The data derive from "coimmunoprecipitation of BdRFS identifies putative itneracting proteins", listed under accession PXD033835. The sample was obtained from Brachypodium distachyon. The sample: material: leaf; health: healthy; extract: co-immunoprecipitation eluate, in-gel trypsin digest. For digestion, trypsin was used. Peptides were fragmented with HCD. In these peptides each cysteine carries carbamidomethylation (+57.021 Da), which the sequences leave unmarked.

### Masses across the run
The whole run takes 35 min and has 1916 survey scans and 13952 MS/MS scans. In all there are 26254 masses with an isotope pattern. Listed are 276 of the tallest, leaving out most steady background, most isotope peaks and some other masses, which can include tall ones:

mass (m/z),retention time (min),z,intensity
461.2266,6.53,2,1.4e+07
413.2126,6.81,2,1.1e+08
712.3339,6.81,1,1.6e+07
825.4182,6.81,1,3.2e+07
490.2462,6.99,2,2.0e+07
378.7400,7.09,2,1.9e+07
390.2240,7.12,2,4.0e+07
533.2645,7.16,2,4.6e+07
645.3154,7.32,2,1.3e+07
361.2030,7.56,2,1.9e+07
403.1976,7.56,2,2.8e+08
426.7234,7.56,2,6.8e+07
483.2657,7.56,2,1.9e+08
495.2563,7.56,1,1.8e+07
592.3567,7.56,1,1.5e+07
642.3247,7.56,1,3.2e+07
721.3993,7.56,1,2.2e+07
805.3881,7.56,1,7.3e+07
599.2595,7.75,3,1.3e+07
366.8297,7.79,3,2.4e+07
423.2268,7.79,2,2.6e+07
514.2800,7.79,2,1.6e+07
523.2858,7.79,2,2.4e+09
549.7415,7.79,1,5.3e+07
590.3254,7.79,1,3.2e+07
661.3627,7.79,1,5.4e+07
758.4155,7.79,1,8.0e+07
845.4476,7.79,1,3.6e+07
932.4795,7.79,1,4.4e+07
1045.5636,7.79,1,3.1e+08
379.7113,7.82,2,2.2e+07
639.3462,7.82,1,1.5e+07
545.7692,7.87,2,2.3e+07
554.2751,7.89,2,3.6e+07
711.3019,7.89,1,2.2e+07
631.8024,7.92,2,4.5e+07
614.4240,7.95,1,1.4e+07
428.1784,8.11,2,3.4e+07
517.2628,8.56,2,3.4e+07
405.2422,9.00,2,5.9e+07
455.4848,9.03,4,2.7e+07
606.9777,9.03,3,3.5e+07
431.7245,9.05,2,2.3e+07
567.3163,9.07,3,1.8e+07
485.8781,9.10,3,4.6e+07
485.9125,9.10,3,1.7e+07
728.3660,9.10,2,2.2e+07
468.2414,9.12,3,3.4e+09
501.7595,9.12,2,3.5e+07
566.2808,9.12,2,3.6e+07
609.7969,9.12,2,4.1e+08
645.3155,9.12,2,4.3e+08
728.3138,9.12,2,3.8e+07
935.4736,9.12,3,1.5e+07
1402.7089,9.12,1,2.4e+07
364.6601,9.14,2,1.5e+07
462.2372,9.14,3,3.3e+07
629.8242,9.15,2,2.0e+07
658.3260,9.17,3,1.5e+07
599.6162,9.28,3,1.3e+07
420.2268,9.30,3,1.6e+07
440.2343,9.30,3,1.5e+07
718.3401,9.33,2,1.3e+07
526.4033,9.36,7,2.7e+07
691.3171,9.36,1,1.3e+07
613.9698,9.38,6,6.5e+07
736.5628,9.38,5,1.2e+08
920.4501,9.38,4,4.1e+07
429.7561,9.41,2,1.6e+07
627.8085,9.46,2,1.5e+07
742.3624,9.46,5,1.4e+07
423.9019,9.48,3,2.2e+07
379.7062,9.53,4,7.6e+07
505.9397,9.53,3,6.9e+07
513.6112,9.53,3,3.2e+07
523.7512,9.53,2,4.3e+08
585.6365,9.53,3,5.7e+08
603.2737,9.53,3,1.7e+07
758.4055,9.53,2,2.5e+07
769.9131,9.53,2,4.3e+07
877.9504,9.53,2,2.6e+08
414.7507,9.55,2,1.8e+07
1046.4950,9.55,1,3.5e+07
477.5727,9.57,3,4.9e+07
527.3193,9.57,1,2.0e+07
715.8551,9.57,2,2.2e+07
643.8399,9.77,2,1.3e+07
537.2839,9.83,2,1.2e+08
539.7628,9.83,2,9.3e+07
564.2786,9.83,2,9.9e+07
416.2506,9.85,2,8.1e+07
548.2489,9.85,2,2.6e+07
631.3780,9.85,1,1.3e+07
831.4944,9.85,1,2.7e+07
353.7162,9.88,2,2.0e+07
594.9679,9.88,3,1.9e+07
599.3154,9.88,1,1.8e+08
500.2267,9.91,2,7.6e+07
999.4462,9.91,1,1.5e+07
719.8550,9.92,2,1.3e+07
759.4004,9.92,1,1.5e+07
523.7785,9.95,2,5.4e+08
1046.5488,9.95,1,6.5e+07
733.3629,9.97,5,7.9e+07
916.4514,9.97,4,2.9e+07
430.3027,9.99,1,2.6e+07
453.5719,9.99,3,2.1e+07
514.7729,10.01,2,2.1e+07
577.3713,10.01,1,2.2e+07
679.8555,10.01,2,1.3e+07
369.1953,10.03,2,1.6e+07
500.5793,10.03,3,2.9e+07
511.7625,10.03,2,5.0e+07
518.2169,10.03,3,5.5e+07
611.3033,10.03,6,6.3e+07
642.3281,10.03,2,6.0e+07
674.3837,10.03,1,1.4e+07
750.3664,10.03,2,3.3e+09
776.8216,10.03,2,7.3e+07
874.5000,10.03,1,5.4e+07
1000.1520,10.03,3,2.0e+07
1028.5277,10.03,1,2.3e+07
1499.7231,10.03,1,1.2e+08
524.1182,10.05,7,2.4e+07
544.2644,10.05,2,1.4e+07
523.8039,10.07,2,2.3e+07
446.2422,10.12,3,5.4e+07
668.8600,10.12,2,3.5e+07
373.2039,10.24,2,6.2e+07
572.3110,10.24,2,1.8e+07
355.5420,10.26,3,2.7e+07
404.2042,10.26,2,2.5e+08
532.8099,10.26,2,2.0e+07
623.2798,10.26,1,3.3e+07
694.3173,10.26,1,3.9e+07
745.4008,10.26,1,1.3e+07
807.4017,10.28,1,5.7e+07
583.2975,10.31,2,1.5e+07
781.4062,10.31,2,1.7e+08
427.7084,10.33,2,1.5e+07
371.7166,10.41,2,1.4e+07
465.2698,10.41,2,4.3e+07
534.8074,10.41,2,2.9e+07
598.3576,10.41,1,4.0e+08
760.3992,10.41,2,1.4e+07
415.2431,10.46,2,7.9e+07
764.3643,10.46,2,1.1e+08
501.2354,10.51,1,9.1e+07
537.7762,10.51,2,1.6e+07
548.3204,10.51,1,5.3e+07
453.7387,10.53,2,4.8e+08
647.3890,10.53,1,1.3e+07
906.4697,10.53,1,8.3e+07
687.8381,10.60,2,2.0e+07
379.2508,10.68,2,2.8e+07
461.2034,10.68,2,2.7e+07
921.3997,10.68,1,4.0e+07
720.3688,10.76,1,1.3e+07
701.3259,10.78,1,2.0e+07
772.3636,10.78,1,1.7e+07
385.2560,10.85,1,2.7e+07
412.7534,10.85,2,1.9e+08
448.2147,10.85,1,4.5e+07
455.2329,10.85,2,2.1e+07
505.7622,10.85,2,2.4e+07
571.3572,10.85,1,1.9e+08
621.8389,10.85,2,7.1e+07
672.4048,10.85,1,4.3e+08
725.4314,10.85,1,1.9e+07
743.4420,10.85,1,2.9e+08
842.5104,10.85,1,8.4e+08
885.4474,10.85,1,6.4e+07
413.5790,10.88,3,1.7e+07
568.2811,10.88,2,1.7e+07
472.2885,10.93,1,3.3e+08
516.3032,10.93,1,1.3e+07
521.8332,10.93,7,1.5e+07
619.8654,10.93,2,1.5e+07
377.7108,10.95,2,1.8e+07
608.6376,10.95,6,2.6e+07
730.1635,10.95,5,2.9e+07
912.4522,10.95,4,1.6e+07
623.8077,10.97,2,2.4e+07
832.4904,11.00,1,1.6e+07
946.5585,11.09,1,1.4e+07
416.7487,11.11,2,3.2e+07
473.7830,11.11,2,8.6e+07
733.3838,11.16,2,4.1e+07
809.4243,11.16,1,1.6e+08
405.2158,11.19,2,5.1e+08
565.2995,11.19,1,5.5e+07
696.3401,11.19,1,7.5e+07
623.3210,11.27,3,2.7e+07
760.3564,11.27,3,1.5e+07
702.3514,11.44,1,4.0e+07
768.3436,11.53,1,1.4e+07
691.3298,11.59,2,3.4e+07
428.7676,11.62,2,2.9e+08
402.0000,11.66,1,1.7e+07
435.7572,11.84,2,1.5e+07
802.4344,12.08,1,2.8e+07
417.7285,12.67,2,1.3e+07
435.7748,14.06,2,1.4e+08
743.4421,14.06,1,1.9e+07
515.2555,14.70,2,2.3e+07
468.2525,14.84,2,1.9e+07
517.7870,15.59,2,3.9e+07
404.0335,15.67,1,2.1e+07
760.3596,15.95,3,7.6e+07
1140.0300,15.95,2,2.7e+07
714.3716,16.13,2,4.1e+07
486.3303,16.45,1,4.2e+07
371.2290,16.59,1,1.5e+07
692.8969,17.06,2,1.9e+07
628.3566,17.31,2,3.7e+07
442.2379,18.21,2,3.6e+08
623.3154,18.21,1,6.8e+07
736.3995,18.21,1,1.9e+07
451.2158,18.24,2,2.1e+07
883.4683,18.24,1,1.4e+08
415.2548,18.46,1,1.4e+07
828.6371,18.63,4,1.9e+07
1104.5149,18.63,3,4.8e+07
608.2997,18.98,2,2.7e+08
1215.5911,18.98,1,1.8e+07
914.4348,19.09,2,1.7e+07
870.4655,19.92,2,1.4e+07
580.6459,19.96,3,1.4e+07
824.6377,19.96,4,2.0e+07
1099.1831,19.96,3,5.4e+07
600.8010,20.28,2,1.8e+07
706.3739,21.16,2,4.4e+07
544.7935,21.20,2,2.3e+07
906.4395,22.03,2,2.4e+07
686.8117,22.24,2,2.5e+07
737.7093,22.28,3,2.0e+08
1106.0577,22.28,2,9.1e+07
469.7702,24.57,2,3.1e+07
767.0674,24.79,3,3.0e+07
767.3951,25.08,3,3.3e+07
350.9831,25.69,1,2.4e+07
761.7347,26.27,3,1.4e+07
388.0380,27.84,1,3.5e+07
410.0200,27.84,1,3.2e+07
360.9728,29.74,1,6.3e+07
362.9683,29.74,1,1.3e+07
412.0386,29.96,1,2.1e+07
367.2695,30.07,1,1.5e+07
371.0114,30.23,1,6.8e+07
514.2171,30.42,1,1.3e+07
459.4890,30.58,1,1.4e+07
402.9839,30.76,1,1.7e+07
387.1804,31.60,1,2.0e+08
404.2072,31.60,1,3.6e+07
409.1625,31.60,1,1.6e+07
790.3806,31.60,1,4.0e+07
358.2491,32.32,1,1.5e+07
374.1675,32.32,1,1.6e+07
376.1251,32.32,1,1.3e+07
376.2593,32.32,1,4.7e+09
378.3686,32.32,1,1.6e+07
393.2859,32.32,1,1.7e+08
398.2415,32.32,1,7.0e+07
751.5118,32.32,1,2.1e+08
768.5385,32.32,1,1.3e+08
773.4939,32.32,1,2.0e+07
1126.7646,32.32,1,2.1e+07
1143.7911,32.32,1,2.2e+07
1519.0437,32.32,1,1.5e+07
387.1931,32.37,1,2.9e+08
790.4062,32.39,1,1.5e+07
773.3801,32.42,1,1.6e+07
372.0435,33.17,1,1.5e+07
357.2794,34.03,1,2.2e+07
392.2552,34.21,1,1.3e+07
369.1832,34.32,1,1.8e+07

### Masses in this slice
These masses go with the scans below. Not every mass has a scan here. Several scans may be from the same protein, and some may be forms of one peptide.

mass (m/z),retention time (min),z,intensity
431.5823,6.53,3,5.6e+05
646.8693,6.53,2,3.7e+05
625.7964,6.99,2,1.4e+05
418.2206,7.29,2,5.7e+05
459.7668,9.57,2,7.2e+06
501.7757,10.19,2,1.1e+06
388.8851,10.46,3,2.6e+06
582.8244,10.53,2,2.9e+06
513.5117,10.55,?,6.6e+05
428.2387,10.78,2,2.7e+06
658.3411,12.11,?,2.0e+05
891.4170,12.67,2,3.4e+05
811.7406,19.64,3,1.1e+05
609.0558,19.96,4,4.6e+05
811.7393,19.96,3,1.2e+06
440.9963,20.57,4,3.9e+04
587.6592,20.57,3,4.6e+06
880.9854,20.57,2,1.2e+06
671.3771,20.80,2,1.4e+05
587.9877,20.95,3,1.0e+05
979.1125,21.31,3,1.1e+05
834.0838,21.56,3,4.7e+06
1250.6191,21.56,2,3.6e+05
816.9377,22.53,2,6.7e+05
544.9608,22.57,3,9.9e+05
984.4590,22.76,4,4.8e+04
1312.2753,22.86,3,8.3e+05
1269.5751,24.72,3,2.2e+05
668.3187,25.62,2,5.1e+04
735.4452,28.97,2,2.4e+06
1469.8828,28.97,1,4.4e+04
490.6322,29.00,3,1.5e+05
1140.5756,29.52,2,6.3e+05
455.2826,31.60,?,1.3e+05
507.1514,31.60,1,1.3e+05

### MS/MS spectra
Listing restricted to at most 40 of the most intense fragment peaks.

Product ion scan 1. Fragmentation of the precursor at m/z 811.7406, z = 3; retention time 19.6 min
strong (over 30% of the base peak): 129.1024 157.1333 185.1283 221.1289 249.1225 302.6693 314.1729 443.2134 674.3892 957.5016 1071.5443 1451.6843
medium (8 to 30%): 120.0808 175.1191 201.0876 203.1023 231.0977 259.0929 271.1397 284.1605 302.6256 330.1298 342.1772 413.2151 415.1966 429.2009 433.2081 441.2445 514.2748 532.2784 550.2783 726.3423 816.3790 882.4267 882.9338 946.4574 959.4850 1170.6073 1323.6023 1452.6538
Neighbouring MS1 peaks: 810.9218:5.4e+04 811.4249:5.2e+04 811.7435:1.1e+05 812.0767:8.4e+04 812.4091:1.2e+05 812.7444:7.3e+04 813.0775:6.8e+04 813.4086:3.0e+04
Assigned peaks:
| m/z | ion |
|---|---|
| 413.2151 | y3 +HEK |
| 550.2783 | y4 +H |
| 816.3790 | y6 +HE |
| 1323.6023 | y11 |
| 1451.6843 | y13 +GA |
| 726.3423 | y13 2+ |
| 882.4267 | y17 2+ |
| 946.4574 | y19 2+ +GA |
| 185.1283 | b2 +IA |
| 314.1729 | b3 +E |
| 443.2134 | b4 +E |
| 129.1024 | y1-H2O |
| 157.1333 | a2 |
| 271.1397 | GAAA internal |
| 330.1298 | AEE internal |
| 429.2009 | AEEV internal |
| 120.0808 | Imm-F |
| 882.9338 | y17 2+ isotope |
Shortlist:
1) IAEEVGAAAAVGAGGFVFHEHHEK, 90%

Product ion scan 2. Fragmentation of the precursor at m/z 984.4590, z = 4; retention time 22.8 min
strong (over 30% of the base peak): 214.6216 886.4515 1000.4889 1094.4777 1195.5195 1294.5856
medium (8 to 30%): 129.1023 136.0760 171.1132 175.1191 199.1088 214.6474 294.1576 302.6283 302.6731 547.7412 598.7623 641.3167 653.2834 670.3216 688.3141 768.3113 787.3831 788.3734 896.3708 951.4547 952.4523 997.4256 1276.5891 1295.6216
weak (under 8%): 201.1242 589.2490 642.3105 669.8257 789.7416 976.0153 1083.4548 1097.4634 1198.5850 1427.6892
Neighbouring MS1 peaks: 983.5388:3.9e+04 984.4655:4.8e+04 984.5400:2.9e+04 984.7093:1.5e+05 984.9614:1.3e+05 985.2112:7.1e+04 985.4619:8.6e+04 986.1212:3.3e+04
Assigned peaks:
| m/z | ion |
|---|---|
| 175.1191 | y1 +R |
| 653.2834 | y5 |
| 768.3113 | y6 +D |
| 896.3708 | y8 +GA |
| 997.4256 | y9 +T |
| 1094.4777 | y10 +P |
| 547.7412 | y10 2+ |
| 1195.5195 | y11 +T |
| 1294.5856 | y12 +V |
| 589.2490 | b5 |
| 688.3141 | b6 +V |
| 787.3831 | b7 +V |
| 886.4515 | b8 +V |
| 1000.4889 | b9 +N |
| 1198.5850 | b11 +PT |
| 1427.6892 | b14 +TGA |
| 1276.5891 | y12-H2O |
| 641.3167 | b12-H2O 2+ |
| 669.8257 | b13-H2O 2+ |
| 670.3216 | b13-NH3 2+ |
| 171.1132 | AV internal |
| 199.1088 | PT internal |
| 201.1242 | TV internal |
| 136.0760 | Imm-Y |
Shortlist:
1) KEDTDVVVNPTTGAVDEYGYSAETVVTPTGADGEYER, 90%

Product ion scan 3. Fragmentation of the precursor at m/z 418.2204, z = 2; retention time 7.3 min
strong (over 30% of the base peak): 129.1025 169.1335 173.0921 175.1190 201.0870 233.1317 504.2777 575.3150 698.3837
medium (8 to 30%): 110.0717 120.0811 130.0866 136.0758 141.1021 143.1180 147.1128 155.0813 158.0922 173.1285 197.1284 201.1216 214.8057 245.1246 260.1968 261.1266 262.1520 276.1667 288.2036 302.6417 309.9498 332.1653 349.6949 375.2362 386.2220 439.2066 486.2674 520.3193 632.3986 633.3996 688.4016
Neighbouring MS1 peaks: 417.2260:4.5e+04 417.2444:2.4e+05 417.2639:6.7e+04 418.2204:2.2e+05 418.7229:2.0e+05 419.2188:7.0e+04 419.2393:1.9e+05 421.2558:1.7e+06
Assigned peaks:
| m/z | ion |
|---|---|
| 175.1190 | y1 +R |
| 262.1520 | y2 +S |
| 375.2362 | y3 +L |
| 504.2777 | y4 +E |
| 575.3150 | y5 +A |
| 688.4016 | y6 +L |
| 261.1266 | b2 +M(ox)L |
| 332.1653 | b3 +A |
| 158.0922 | y1-NH3 |
| 245.1246 | y2-NH3 |
| 486.2674 | y4-H2O |
| 197.1284 | b2-CH4SO |
| 233.1317 | a2 |
| 386.2220 | precursor-CH4SO 2+ |
| 173.0921 | AE-CO internal |
| 173.1285 | LS-CO internal |
| 201.0870 | AE internal |
| 201.1216 | LS internal |
Shortlist:
1) M(ox)LAELSR, 99%

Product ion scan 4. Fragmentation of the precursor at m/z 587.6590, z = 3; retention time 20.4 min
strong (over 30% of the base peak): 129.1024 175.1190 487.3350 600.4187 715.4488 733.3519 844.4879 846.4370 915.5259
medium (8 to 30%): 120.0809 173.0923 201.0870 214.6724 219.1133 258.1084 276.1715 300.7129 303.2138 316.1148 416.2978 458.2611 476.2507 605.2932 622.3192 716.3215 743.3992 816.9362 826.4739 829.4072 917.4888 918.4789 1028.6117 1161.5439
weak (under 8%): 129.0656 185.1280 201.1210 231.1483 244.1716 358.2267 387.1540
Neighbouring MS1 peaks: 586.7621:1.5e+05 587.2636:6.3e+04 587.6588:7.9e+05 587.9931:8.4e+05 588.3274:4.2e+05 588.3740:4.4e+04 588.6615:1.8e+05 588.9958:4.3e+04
Assigned peaks:
| m/z | ion |
|---|---|
| 175.1190 | y1 +R |
| 303.2138 | y2 +K |
| 416.2978 | y3 +L |
| 487.3350 | y4 +A |
| 244.1716 | y4 2+ |
| 600.4187 | y5 +L |
| 300.7129 | y5 2+ |
| 715.4488 | y6 +D |
| 358.2267 | y6 2+ |
| 844.4879 | y7 +E |
| 915.5259 | y8 +A |
| 1028.6117 | y9 +L |
| 743.3992 | y13 2+ |
| 816.9362 | y14 2+ +F |
| 276.1715 | b2 +KF |
| 476.2507 | b4 +AE |
| 605.2932 | b5 +E |
| 733.3519 | b6 +Q |
| 846.4370 | b7 +L |
| 1161.5439 | b10 +AED |
| 826.4739 | y7-H2O |
| 716.3215 | b6-NH3 |
| 829.4072 | b7-NH3 |
| 173.0923 | AE-CO internal |
| 185.1280 | LA internal |
| 201.0870 | AE internal |
| 219.1133 | FA internal |
| 258.1084 | EQ internal |
| 316.1148 | AED internal |
| 387.1540 | EEQ internal |
| 120.0809 | Imm-F |
Shortlist:
1) KFAEEQLAEDLALKR, 99%

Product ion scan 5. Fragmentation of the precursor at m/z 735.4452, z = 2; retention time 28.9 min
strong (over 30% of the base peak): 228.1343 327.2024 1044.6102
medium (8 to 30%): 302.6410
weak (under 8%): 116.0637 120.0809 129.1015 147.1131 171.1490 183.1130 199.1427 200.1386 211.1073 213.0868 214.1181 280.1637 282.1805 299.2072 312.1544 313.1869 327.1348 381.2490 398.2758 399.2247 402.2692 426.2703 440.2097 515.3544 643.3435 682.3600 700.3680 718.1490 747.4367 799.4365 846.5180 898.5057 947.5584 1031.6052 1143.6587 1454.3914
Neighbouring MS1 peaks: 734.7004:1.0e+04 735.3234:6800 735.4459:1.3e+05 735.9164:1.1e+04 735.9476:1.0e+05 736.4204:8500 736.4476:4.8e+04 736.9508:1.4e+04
Assigned peaks:
| m/z | ion |
|---|---|
| 147.1131 | y1 +K |
| 402.2692 | y4 +GVV |
| 515.3544 | y5 +L |
| 747.4367 | y7 +TM |
| 846.5180 | y8 +V |
| 947.5584 | y9 +T |
| 1044.6102 | y10 +P |
| 228.1343 | b2 +LN |
| 327.2024 | b3 +V |
| 426.2703 | b4 +V |
| 129.1015 | y1-H2O |
| 211.1073 | b2-NH3 |
| 200.1386 | a2 |
| 299.2072 | a3 |
| 398.2758 | a4 |
| 171.1490 | VV-CO internal |
| 199.1427 | VV internal |
| 214.1181 | NV internal |
| 313.1869 | NVV internal |
| 399.2247 | PTVT internal |
| 643.3435 | PTVTML internal |
Shortlist:
1) LNVVPTVTMLGVVK, 99%

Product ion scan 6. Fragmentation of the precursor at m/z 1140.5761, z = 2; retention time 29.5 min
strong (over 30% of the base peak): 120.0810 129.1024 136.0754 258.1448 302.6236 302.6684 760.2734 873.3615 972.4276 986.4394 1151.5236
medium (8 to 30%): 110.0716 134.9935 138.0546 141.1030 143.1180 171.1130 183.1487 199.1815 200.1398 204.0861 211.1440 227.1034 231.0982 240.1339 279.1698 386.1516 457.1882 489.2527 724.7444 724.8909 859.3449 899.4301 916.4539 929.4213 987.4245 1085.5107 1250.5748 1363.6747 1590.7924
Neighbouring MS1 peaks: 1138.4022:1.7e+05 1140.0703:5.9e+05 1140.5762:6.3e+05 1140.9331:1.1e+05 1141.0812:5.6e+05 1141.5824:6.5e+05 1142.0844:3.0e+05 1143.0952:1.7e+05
Assigned peaks:
| m/z | ion |
|---|---|
| 279.1698 | y2 +IF |
| 1151.5236 | y11 |
| 1250.5748 | y12 +V |
| 1363.6747 | y13 +L |
| 1590.7924 | y15 +NI |
| 171.1130 | b2 +GI |
| 258.1448 | b3 +S |
| 916.4539 | b10 |
| 240.1339 | b3-H2O |
| 899.4301 | b10-NH3 |
| 143.1180 | a2 |
| 120.0810 | Imm-F |
Shortlist:
1) GISMGAATNILVGGGDKDDDIIF as its M+1 isotope, 90%

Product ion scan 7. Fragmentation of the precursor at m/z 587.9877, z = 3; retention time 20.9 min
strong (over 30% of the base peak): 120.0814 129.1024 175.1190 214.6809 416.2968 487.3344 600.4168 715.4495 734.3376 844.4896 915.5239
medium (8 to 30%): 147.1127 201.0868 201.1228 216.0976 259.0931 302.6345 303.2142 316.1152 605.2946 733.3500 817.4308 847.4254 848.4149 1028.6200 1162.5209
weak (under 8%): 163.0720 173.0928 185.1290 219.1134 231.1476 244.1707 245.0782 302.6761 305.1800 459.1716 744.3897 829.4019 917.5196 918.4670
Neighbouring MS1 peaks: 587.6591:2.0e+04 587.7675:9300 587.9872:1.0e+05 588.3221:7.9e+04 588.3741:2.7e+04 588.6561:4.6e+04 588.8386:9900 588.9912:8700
Against scan 4, this peptide measures about 0.99 Da heavier. Recurring here: that scan's y3, y4, y4 2+, y5, y6, y7, y8 and y9. Moved by the same mass, divided by the ion's charge: that scan's b6 to 734.3376, b7 to 847.4254, b10 to 1162.5209, y14 2+ to 817.4308.
Assigned peaks:
| m/z | ion |
|---|---|
| 175.1190 | y1 +R |
| 303.2142 | y2 +K |
| 416.2968 | y3 +L |
| 487.3344 | y4 +A |
| 244.1707 | y4 2+ |
| 600.4168 | y5 +L |
| 715.4495 | y6 +D |
| 844.4896 | y7 +E |
| 915.5239 | y8 +A |
| 1028.6200 | y9 +L |
| 817.4308 | y14 2+ |
| 605.2946 | b5 |
| 734.3376 | b6 +Q(deam) |
| 847.4254 | b7 +L |
| 918.4670 | b8 +A |
| 1162.5209 | b10 +ED |
| 829.4019 | b7-H2O |
| 173.0928 | AE-CO internal |
| 185.1290 | LA internal |
| 201.0868 | AE internal |
| 219.1134 | FA internal |
| 245.0782 | ED internal |
| 259.0931 | EE internal |
| 316.1152 | AED internal |
| 459.1716 | AEEQ(deam) internal |
| 120.0814 | Imm-F |
Shortlist:
1) KFAEEQ(deam)LAEDLALKR, 98%

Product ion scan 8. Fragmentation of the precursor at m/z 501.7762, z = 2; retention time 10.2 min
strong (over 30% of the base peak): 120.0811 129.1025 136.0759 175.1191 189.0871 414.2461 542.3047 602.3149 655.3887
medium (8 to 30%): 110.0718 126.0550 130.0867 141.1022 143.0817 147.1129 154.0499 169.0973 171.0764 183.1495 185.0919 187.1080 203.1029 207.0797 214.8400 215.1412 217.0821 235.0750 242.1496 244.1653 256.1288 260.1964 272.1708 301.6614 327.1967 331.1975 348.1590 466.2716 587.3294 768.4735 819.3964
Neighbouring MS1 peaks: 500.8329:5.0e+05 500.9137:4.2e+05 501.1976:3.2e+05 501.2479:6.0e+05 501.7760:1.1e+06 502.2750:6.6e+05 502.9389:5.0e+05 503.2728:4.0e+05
Assigned peaks:
| m/z | ion |
|---|---|
| 175.1191 | y1 +R |
| 414.2461 | y4 +PAA |
| 542.3047 | y5 +Q |
| 655.3887 | y6 +L |
| 768.4735 | y7 +L |
| 235.0750 | b2 +M(ox)S |
| 348.1590 | b3 +L |
| 171.0764 | b2-CH4SO |
| 207.0797 | a2 |
Shortlist:
1) M(ox)SLLQPAAR, 99%

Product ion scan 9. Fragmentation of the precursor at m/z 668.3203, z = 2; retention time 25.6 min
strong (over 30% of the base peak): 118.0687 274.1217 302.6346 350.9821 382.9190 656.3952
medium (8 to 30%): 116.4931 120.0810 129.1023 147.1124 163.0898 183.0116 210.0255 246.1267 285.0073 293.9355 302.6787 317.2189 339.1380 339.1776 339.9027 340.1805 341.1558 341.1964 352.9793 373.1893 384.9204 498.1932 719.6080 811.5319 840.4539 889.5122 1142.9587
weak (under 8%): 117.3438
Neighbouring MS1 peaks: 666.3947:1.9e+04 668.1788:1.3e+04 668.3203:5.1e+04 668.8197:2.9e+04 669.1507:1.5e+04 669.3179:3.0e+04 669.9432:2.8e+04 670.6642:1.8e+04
Assigned peaks: -
Shortlist: no confident match

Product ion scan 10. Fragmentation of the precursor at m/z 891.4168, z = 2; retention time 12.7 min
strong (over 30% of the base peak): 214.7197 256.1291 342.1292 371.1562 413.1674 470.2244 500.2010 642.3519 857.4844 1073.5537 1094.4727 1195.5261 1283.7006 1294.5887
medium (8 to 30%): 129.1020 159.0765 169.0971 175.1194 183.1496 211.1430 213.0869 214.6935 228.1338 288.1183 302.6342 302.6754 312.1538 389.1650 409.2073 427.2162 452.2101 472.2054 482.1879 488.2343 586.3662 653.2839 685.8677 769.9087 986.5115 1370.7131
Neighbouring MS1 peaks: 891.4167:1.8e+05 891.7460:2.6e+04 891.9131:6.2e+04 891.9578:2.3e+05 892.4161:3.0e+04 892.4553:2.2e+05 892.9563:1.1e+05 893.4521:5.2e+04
Compared with scan 2, this peptide measures about 2152.99 Da lighter. The peaks in common include that scan's y1, y5, y10, y11 and y12.
Assigned peaks:
| m/z | ion |
|---|---|
| 175.1194 | y1 +R |
| 653.2839 | y5 |
| 1094.4727 | y10 |
| 1195.5261 | y11 +T |
| 1294.5887 | y12 +V |
| 159.0765 | b2 +SA |
| 288.1183 | b3 +E |
| 389.1650 | b4 +T |
| 488.2343 | b5 +V |
| 371.1562 | b4-H2O |
| 470.2244 | b5-H2O |
| 256.1291 | PTG internal |
Shortlist:
1) SAETVVTPTGADGEYER, 99%

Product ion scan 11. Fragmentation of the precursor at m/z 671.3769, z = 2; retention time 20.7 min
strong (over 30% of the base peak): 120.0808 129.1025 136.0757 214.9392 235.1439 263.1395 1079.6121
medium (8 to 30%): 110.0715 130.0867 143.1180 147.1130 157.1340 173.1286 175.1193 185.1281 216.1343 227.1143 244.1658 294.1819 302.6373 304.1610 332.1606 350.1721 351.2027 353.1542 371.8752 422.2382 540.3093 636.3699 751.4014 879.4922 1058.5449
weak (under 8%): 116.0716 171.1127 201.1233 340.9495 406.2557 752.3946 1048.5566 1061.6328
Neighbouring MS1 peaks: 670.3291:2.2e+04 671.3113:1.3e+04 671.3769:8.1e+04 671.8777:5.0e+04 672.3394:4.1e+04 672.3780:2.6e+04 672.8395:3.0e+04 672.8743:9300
Assigned peaks: -
Shortlist: none found

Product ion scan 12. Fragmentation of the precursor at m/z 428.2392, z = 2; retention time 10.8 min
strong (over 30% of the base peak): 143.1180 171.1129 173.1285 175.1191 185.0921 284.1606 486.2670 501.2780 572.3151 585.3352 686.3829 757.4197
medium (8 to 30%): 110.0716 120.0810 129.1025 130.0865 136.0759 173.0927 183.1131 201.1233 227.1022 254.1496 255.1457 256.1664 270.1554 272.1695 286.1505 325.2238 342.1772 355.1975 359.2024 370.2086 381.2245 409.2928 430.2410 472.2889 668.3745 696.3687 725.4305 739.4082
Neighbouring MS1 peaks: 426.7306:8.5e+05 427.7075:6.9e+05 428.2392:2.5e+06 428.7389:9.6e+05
Assigned peaks:
| m/z | ion |
|---|---|
| 175.1191 | y1 +R |
| 359.2024 | y3 +PS |
| 430.2410 | y4 +A |
| 501.2780 | y5 +A |
| 572.3151 | y6 +A |
| 185.0921 | b2 +(ac)-AA |
| 284.1606 | b3 +V |
| 355.1975 | b4 +A |
| 342.1772 | y3-NH3 |
| 256.1664 | a3 |
Shortlist:
1) (ac)-AAVAAAPSR, 98%

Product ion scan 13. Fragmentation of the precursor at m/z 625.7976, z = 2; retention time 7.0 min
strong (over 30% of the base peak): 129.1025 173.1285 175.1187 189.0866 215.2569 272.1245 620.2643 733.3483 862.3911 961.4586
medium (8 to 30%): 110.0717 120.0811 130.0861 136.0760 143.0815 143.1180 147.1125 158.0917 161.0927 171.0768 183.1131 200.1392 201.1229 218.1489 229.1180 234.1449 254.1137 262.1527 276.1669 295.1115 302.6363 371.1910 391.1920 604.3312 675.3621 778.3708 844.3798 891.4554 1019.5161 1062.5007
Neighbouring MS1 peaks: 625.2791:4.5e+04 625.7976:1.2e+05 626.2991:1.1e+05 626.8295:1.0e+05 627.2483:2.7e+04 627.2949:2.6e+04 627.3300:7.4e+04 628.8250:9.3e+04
Assigned peaks:
| m/z | ion |
|---|---|
| 175.1187 | y1 +R |
| 262.1527 | y2 +S |
| 391.1920 | y3 +E |
| 620.2643 | y5 +ND |
| 733.3483 | y6 +I |
| 862.3911 | y7 +E |
| 961.4586 | y8 +V |
| 1062.5007 | y9 +T |
| 189.0866 | b2 +TS |
| 158.0917 | y1-NH3 |
| 844.3798 | y7-H2O |
| 171.0768 | b2-H2O |
| 272.1245 | b3-H2O |
| 371.1910 | b4-H2O |
| 161.0927 | a2 |
| 173.1285 | TV-CO internal |
| 183.1131 | TV-H2O internal |
| 201.1229 | TV internal |
| 229.1180 | VE internal |
Shortlist:
1) TSTVEINDESR, 99%

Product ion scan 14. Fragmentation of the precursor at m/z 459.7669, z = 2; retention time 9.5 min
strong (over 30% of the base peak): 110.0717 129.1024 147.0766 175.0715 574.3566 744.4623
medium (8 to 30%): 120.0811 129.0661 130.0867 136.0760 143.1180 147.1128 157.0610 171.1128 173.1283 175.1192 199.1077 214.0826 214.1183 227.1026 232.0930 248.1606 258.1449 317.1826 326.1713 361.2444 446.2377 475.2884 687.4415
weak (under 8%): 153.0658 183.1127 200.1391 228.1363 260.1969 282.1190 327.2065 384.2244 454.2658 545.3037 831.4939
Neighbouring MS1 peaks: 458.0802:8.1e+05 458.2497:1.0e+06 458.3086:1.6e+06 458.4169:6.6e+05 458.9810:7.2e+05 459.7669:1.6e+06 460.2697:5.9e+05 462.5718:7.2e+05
Assigned peaks:
| m/z | ion |
|---|---|
| 147.1128 | y1 +K |
| 260.1969 | y2 +L |
| 475.2884 | y4 +TN |
| 574.3566 | y5 +V |
| 831.4939 | y7 +EK |
| 129.1024 | y1-H2O |
| 130.0867 | y1-NH3 |
| 317.1826 | a3 |
Shortlist:
1) SEKVTNLK, 99%

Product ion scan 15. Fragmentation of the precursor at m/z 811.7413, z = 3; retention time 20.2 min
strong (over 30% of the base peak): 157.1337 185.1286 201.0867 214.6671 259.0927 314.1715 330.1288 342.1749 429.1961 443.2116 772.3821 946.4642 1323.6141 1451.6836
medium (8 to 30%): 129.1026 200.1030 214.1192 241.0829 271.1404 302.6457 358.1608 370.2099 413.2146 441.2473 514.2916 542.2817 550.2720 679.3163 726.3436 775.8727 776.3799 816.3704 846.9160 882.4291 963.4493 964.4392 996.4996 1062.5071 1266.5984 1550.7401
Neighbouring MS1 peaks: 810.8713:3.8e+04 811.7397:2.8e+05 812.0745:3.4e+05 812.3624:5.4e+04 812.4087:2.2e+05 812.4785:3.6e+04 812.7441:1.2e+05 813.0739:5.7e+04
The same precursor as scan 1. Recurring here: that scan's y3, y4, y6, y11, y13, y13 2+, y17 2+ and y19 2+.
Assigned peaks:
| m/z | ion |
|---|---|
| 413.2146 | y3 +HEK |
| 550.2720 | y4 +H |
| 679.3163 | y5 +E |
| 816.3704 | y6 +H |
| 963.4493 | y7 +F |
| 1062.5071 | y8 +V |
| 1266.5984 | y10 +GF |
| 1323.6141 | y11 +G |
| 1451.6836 | y13 +GA |
| 726.3436 | y13 2+ |
| 1550.7401 | y14 +V |
| 775.8727 | y14 2+ |
| 846.9160 | y16 2+ +AA |
| 882.4291 | y17 2+ +A |
| 946.4642 | y19 2+ +GA |
| 185.1286 | b2 +IA |
| 314.1715 | b3 +E |
| 443.2116 | b4 +E |
| 542.2817 | b5 +V |
| 129.1026 | y1-H2O |
| 157.1337 | a2 |
| 200.1030 | GAA internal |
| 201.0867 | AE internal |
| 214.1192 | AAA internal |
| 241.0829 | EE-H2O internal |
| 259.0927 | EE internal |
| 271.1404 | GAAA internal |
| 330.1288 | AEE internal |
| 358.1608 | EEV internal |
| 429.1961 | AEEV internal |
| 776.3799 | y14 2+ isotope |
Shortlist:
1) IAEEVGAAAAVGAGGFVFHEHHEK, 99%

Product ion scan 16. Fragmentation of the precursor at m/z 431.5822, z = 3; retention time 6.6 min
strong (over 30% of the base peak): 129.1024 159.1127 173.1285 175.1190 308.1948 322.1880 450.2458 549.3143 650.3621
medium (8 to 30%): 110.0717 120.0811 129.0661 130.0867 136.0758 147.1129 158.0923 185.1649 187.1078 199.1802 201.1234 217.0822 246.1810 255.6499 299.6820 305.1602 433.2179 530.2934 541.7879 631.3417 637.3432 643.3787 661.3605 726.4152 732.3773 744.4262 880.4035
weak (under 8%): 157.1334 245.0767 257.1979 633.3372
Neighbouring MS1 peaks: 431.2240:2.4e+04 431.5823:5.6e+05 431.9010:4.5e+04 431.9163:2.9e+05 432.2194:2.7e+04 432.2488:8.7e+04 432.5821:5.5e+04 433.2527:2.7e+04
Assigned peaks:
| m/z | ion |
|---|---|
| 175.1190 | y1 +R |
| 322.1880 | y2 +F |
| 450.2458 | y3 +Q |
| 549.3143 | y4 +V |
| 650.3621 | y5 +T |
| 257.1979 | b2 +KK |
| 129.1024 | b2 2+ |
| 530.2934 | b5 +SDA |
| 643.3787 | b6 +L |
| 744.4262 | b7 +T |
| 158.0923 | y1-NH3 |
| 305.1602 | y2-NH3 |
| 433.2179 | y3-NH3 |
| 633.3372 | y5-NH3 |
| 726.4152 | b7-H2O |
| 173.1285 | TV-CO internal |
| 201.1234 | TV internal |
| 120.0811 | Imm-F |
Shortlist:
1) KKSDALTVQFR, 99%

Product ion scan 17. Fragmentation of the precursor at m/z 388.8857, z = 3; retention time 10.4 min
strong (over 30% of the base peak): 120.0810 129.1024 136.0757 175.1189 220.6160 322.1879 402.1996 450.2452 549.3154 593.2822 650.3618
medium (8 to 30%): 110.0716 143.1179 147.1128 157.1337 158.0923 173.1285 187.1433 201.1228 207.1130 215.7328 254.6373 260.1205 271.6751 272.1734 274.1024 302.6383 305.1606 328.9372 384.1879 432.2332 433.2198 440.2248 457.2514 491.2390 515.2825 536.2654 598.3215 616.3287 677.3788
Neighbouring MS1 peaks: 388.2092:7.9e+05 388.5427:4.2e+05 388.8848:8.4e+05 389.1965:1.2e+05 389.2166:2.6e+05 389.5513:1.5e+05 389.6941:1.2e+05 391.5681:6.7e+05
Relative to scan 16, this peptide measures about 128.09 Da lighter. The peaks in common include that scan's y1, y2, y3, y4 and y5. Moved by the same mass: scan 16's b5 to 402.1996 (b4 here), b6 to 515.2825 (b5 here), b7 to 616.3287 (b6 here).
Assigned peaks:
| m/z | ion |
|---|---|
| 175.1189 | y1 +R |
| 322.1879 | y2 +F |
| 450.2452 | y3 +Q |
| 549.3154 | y4 +V |
| 650.3618 | y5 +T |
| 402.1996 | b4 |
| 515.2825 | b5 +L |
| 616.3287 | b6 +T |
| 158.0923 | y1-NH3 |
| 305.1606 | y2-NH3 |
| 432.2332 | y3-H2O |
| 433.2198 | y3-NH3 |
| 384.1879 | b4-H2O |
| 598.3215 | b6-H2O |
| 173.1285 | TV-CO internal |
| 201.1228 | TV internal |
| 274.1024 | SDA internal |
| 120.0810 | Imm-F |
Shortlist:
1) KSDALTVQFR, 99%

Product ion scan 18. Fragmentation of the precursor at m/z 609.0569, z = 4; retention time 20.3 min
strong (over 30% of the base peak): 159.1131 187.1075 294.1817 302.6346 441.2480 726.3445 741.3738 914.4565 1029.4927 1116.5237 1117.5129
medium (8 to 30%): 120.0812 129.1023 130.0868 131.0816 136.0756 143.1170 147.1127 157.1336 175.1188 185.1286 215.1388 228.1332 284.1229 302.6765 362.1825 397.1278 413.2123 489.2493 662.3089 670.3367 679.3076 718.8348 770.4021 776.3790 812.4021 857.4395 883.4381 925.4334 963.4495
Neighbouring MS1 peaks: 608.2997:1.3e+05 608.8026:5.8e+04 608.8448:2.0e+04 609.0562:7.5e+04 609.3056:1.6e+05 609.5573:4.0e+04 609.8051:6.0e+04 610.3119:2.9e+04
Same neutral mass as scan 1, at another charge. Recurring here: that scan's b2, y3 and y13 2+.
Assigned peaks:
| m/z | ion |
|---|---|
| 147.1127 | y1 +K |
| 413.2123 | y3 +HE |
| 679.3076 | y5 +EH |
| 963.4495 | y7 +FH |
| 662.3089 | y11 2+ |
| 726.3445 | y13 2+ +GA |
| 185.1286 | b2 +IA |
| 670.3367 | b7 |
| 741.3738 | b8 +A |
| 812.4021 | b9 +A |
| 883.4381 | b10 +A |
| 129.1023 | y1-H2O |
| 130.0868 | y1-NH3 |
| 1116.5237 | y22-NH3 2+ |
| 157.1336 | a2 |
| 228.1332 | VGA internal |
| 120.0812 | Imm-F |
Shortlist:
1) IAEEVGAAAAVGAGGFVFHEHHEK, 90%

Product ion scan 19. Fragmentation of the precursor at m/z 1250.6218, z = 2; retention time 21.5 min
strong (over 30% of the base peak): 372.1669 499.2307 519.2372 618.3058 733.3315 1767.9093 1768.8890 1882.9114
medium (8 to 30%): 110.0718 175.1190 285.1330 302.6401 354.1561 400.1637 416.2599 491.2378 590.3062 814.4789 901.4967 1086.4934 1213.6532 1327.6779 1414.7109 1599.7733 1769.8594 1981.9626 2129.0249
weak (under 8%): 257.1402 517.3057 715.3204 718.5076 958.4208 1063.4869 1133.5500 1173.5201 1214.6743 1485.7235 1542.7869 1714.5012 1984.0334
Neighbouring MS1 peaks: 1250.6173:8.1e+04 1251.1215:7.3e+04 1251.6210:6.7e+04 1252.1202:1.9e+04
Assigned peaks:
| m/z | ion |
|---|---|
| 175.1190 | y1 +R |
| 416.2599 | y4 +GLA |
| 517.3057 | y5 +T |
| 814.4789 | y8 +PSL |
| 901.4967 | y9 +S |
| 1213.6532 | y13 |
| 1327.6779 | y15 +GG |
| 1414.7109 | y16 +S |
| 1542.7869 | y18 +GA |
| 1599.7733 | y19 +G |
| 1767.9093 | y21 +PA |
| 1882.9114 | y22 +D |
| 1981.9626 | y23 +V |
| 2129.0249 | y24 +F |
| 1133.5500 | y25 2+ +H |
| 372.1669 | b3 +FSH |
| 519.2372 | b4 +F |
| 618.3058 | b5 +V |
| 733.3315 | b6 +D |
| 958.4208 | b9 +PAG |
| 1086.4934 | b11 +GA |
| 1173.5201 | b12 +S |
| 354.1561 | b3-H2O |
| 715.3204 | b6-H2O |
| 491.2378 | a4 |
| 590.3062 | a5 |
| 257.1402 | HF-CO internal |
| 285.1330 | HF internal |
| 499.2307 | HFVD internal |
| 110.0718 | Imm-H |
Shortlist:
1) FSHFVDPAGGASGGPSGASPSLTGLAR, 99%

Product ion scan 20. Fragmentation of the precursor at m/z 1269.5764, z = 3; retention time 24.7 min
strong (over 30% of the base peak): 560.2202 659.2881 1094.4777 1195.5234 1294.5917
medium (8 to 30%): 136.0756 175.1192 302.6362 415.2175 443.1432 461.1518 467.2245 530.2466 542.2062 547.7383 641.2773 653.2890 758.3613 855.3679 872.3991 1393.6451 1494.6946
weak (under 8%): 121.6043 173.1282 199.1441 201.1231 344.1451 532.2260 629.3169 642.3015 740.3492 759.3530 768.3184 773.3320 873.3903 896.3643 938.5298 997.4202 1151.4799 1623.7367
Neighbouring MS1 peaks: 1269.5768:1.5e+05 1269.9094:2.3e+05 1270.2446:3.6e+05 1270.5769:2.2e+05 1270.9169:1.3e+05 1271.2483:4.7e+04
Compared with scan 2, this peptide measures about 128.10 Da lighter. The peaks in common include scan 2's y5, y6, y8, y9, y10, y10 2+, y11 and y12. Shifted by that mass: that scan's b5 to 461.1518 (b4 here), b6 to 560.2202 (b5 here), b7 to 659.2881 (b6 here), b8 to 758.3613 (b7 here), b9 to 872.3991 (b8 here).
Assigned peaks:
| m/z | ion |
|---|---|
| 175.1192 | y1 +R |
| 467.2245 | y3 +YE |
| 653.2890 | y5 +GE |
| 768.3184 | y6 +D |
| 896.3643 | y8 +GA |
| 997.4202 | y9 +T |
| 1094.4777 | y10 +P |
| 547.7383 | y10 2+ |
| 1195.5234 | y11 +T |
| 1294.5917 | y12 +V |
| 1393.6451 | y13 +V |
| 1494.6946 | y14 +T |
| 1623.7367 | y15 +E |
| 461.1518 | b4 |
| 560.2202 | b5 +V |
| 659.2881 | b6 +V |
| 758.3613 | b7 +V |
| 872.3991 | b8 +N |
| 443.1432 | b4-H2O |
| 542.2062 | b5-H2O |
| 641.2773 | b6-H2O |
| 740.3492 | b7-H2O |
| 855.3679 | b8-NH3 |
| 532.2260 | a5 |
| 173.1282 | TV-CO internal |
| 199.1441 | VV internal |
| 201.1231 | TV internal |
| 344.1451 | VDE internal |
| 415.2175 | TDVV internal |
| 136.0756 | Imm-Y |
Shortlist:
1) EDTDVVVNPTTGAVDEYGYSAETVVTPTGADGEYER, 90%

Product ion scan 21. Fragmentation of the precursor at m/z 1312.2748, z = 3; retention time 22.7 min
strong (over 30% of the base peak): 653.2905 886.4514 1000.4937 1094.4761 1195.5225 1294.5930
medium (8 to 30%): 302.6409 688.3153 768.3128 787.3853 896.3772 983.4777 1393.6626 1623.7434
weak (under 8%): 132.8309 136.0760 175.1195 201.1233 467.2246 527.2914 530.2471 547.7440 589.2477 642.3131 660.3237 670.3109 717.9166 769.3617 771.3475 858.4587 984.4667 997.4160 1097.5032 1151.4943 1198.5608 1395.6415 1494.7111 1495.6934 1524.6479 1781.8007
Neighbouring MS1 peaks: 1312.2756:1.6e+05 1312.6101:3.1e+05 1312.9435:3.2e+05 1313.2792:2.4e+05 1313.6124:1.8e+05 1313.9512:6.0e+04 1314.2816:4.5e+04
Same neutral mass as scan 2, at another charge and at about the same time. The peaks in common include scan 2's y5, y6, y8, y9, y10, y10 2+, y11 and y12.
Assigned peaks:
| m/z | ion |
|---|---|
| 175.1195 | y1 +R |
| 467.2246 | y3 +YE |
| 653.2905 | y5 +GE |
| 768.3128 | y6 +D |
| 896.3772 | y8 +GA |
| 997.4160 | y9 +T |
| 1094.4761 | y10 +P |
| 547.7440 | y10 2+ |
| 1195.5225 | y11 +T |
| 1294.5930 | y12 +V |
| 1393.6626 | y13 +V |
| 1494.7111 | y14 +T |
| 1623.7434 | y15 +E |
| 589.2477 | b5 |
| 688.3153 | b6 +V |
| 787.3853 | b7 +V |
| 886.4514 | b8 +V |
| 1000.4937 | b9 +N |
| 670.3109 | b6-H2O |
| 983.4777 | b9-NH3 |
| 660.3237 | a6 |
| 858.4587 | a8 |
| 201.1233 | TV internal |
| 136.0760 | Imm-Y |
Shortlist:
1) KEDTDVVVNPTTGAVDEYGYSAETVVTPTGADGEYER, 99%

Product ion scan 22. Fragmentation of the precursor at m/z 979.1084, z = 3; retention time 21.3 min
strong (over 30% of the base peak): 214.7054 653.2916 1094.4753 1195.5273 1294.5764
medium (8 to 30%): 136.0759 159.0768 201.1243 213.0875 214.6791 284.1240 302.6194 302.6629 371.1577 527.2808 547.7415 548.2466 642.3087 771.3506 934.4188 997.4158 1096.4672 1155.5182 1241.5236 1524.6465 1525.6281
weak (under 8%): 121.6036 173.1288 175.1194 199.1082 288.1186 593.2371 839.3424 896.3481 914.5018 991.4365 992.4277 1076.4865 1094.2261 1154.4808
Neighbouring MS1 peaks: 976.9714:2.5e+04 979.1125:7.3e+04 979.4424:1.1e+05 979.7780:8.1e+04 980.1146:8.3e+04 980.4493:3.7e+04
Compared with scan 20, the neutral mass is about 871.40 Da lighter. The peaks in common include scan 20's y1, y5, y9, y10, y10 2+, y11 and y12.
Assigned peaks:
| m/z | ion |
|---|---|
| 175.1194 | y1 +R |
| 653.2916 | y5 |
| 839.3424 | y7 +AD |
| 997.4158 | y9 +TG |
| 1094.4753 | y10 +P |
| 547.7415 | y10 2+ |
| 1195.5273 | y11 +T |
| 1294.5764 | y12 +V |
| 199.1082 | b2 +PT |
| 527.2808 | b6 |
| 642.3087 | b7 +D |
| 771.3506 | b8 +E |
| 934.4188 | b9 +Y |
| 991.4365 | b10 +G |
| 1154.4808 | b11 +Y |
| 1241.5236 | b12 +S |
| 1524.6465 | b15-H2O |
| 159.0768 | TG internal |
| 173.1288 | TV-CO internal |
| 201.1243 | TV internal |
| 288.1186 | SAE internal |
| 136.0759 | Imm-Y |
Shortlist:
1) PTTGAVDEYGYSAETVVTPTGADGEYER, 99%

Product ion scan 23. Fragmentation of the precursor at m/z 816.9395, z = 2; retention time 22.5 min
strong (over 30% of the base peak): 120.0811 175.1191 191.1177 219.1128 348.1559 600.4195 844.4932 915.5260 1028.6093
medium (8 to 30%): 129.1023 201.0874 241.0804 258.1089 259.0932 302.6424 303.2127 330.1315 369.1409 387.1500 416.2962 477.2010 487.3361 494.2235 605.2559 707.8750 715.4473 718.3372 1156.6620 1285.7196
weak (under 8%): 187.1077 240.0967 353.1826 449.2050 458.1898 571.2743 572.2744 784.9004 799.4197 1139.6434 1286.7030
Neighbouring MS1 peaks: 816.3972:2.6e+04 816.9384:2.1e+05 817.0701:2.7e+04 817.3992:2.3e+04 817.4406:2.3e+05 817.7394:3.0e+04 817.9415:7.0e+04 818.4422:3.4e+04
Relative to scan 4, this peptide measures about 128.09 Da lighter. The peaks in common include scan 4's y2, y3, y4, y5, y6, y7, y8 and y9. Shifted by that mass: scan 4's b4 to 348.1559 (b3 here), b5 to 477.2010 (b4 here), b6 to 605.2559 (b5 here), b7 to 718.3372 (b6 here).
Assigned peaks:
| m/z | ion |
|---|---|
| 175.1191 | y1 +R |
| 303.2127 | y2 +K |
| 416.2962 | y3 +L |
| 487.3361 | y4 +A |
| 600.4195 | y5 +L |
| 715.4473 | y6 +D |
| 844.4932 | y7 +E |
| 915.5260 | y8 +A |
| 1028.6093 | y9 +L |
| 1156.6620 | y10 +Q |
| 1285.7196 | y11 +E |
| 707.8750 | y12 2+ +E |
| 219.1128 | b2 +FA |
| 348.1559 | b3 +E |
| 477.2010 | b4 +E |
| 605.2559 | b5 +Q |
| 718.3372 | b6 +L |
| 1139.6434 | y10-NH3 |
| 191.1177 | a2 |
| 449.2050 | a4 |
| 201.0874 | AE internal |
| 240.0967 | EQ-H2O internal |
| 241.0804 | EE-H2O internal |
| 258.1089 | EQ internal |
| 259.0932 | EE internal |
| 330.1315 | AEE internal |
| 369.1409 | EEQ-H2O internal |
| 387.1500 | EEQ internal |
| 458.1898 | AEEQ internal |
| 120.0811 | Imm-F |
Shortlist:
1) FAEEQLAEDLALKR, 99%

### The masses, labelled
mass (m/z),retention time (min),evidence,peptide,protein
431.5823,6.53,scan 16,KKSDALTVQFR,V-type proton ATPase subunit D (I1J2G8)
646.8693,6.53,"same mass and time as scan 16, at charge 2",KKSDALTVQFR,V-type proton ATPase subunit D (I1J2G8)
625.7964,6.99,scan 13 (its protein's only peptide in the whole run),TSTVEINDESR,DNA/RNA-binding protein Alba-like domain-containing protein (I1HCH3) (rests on one peptide)
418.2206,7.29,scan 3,M(ox)LAELSR,T-complex protein 1 subunit delta (I1HZW0)
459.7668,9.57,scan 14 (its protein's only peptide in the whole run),SEKVTNLK,NB-ARC domain-containing protein (I1IMF5) (rests on one peptide)
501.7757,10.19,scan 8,M(ox)SLLQPAAR,T-complex protein 1 subunit delta (I1HZW0)
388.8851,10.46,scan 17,KSDALTVQFR,V-type proton ATPase subunit D (I1J2G8)
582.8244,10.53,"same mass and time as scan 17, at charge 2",KSDALTVQFR,V-type proton ATPase subunit D (I1J2G8)
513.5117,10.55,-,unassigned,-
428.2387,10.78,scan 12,(ac)-AAVAAAPSR,T-complex protein 1 subunit delta (I1HZW0)
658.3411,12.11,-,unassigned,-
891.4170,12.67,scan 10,SAETVVTPTGADGEYER,Abscisic stress ripening (I1IN83)
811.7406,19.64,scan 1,IAEEVGAAAAVGAGGFVFHEHHEK,Abscisic stress ripening (I1IN83)
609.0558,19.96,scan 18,IAEEVGAAAAVGAGGFVFHEHHEK,Abscisic stress ripening (I1IN83)
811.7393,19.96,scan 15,IAEEVGAAAAVGAGGFVFHEHHEK,Abscisic stress ripening (I1IN83)
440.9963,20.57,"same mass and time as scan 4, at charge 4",KFAEEQLAEDLALKR,V-type proton ATPase subunit D (I1J2G8)
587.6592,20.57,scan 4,KFAEEQLAEDLALKR,V-type proton ATPase subunit D (I1J2G8)
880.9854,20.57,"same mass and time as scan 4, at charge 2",KFAEEQLAEDLALKR,V-type proton ATPase subunit D (I1J2G8)
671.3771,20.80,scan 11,unassigned,-
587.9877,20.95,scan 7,KFAEEQ(deam)LAEDLALKR,V-type proton ATPase subunit D (I1J2G8)
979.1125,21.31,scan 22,PTTGAVDEYGYSAETVVTPTGADGEYER,Abscisic stress ripening (I1IN83)
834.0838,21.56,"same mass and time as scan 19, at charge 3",FSHFVDPAGGASGGPSGASPSLTGLAR,V-type proton ATPase subunit D (I1J2G8)
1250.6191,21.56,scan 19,FSHFVDPAGGASGGPSGASPSLTGLAR,V-type proton ATPase subunit D (I1J2G8)
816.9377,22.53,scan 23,FAEEQLAEDLALKR,V-type proton ATPase subunit D (I1J2G8)
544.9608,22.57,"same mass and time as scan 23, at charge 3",FAEEQLAEDLALKR,V-type proton ATPase subunit D (I1J2G8)
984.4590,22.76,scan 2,KEDTDVVVNPTTGAVDEYGYSAETVVTPTGADGEYER,Abscisic stress ripening (I1IN83)
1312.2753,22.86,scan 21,KEDTDVVVNPTTGAVDEYGYSAETVVTPTGADGEYER,Abscisic stress ripening (I1IN83)
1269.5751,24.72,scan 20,EDTDVVVNPTTGAVDEYGYSAETVVTPTGADGEYER,Abscisic stress ripening (I1IN83)
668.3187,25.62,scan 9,unassigned,-
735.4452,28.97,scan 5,LNVVPTVTMLGVVK,V-type proton ATPase subunit D (I1J2G8)
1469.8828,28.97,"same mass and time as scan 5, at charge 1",LNVVPTVTMLGVVK,V-type proton ATPase subunit D (I1J2G8)
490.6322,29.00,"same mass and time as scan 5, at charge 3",LNVVPTVTMLGVVK,V-type proton ATPase subunit D (I1J2G8)
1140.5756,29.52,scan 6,GISMGAATNILVGGGDKDDDIIF as its M+1 isotope,V-type proton ATPase subunit D (I1J2G8)
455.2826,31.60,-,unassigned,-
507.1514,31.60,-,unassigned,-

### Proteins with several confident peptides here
- Scans 1, 2, 10, 15, 18, 20, 21 and 22: 5 peptides of Abscisic stress ripening (LOC100844019, I1IN83). These scans cover residues 14-50 and 95-118 of its 139 residues.
- Scans 3, 8 and 12: 3 peptides of T-complex protein 1 subunit delta (LOC100840540, I1HZW0). These scans cover residues 2-10 and 72-87 of its 531 residues.
- Scans 4, 5, 6, 7, 16, 17, 19 and 23: 7 peptides of V-type proton ATPase subunit D (LOC100824871, I1J2G8). These scans cover residues 8-21, 36-46, 111-137 and 233-270 of its 270 residues.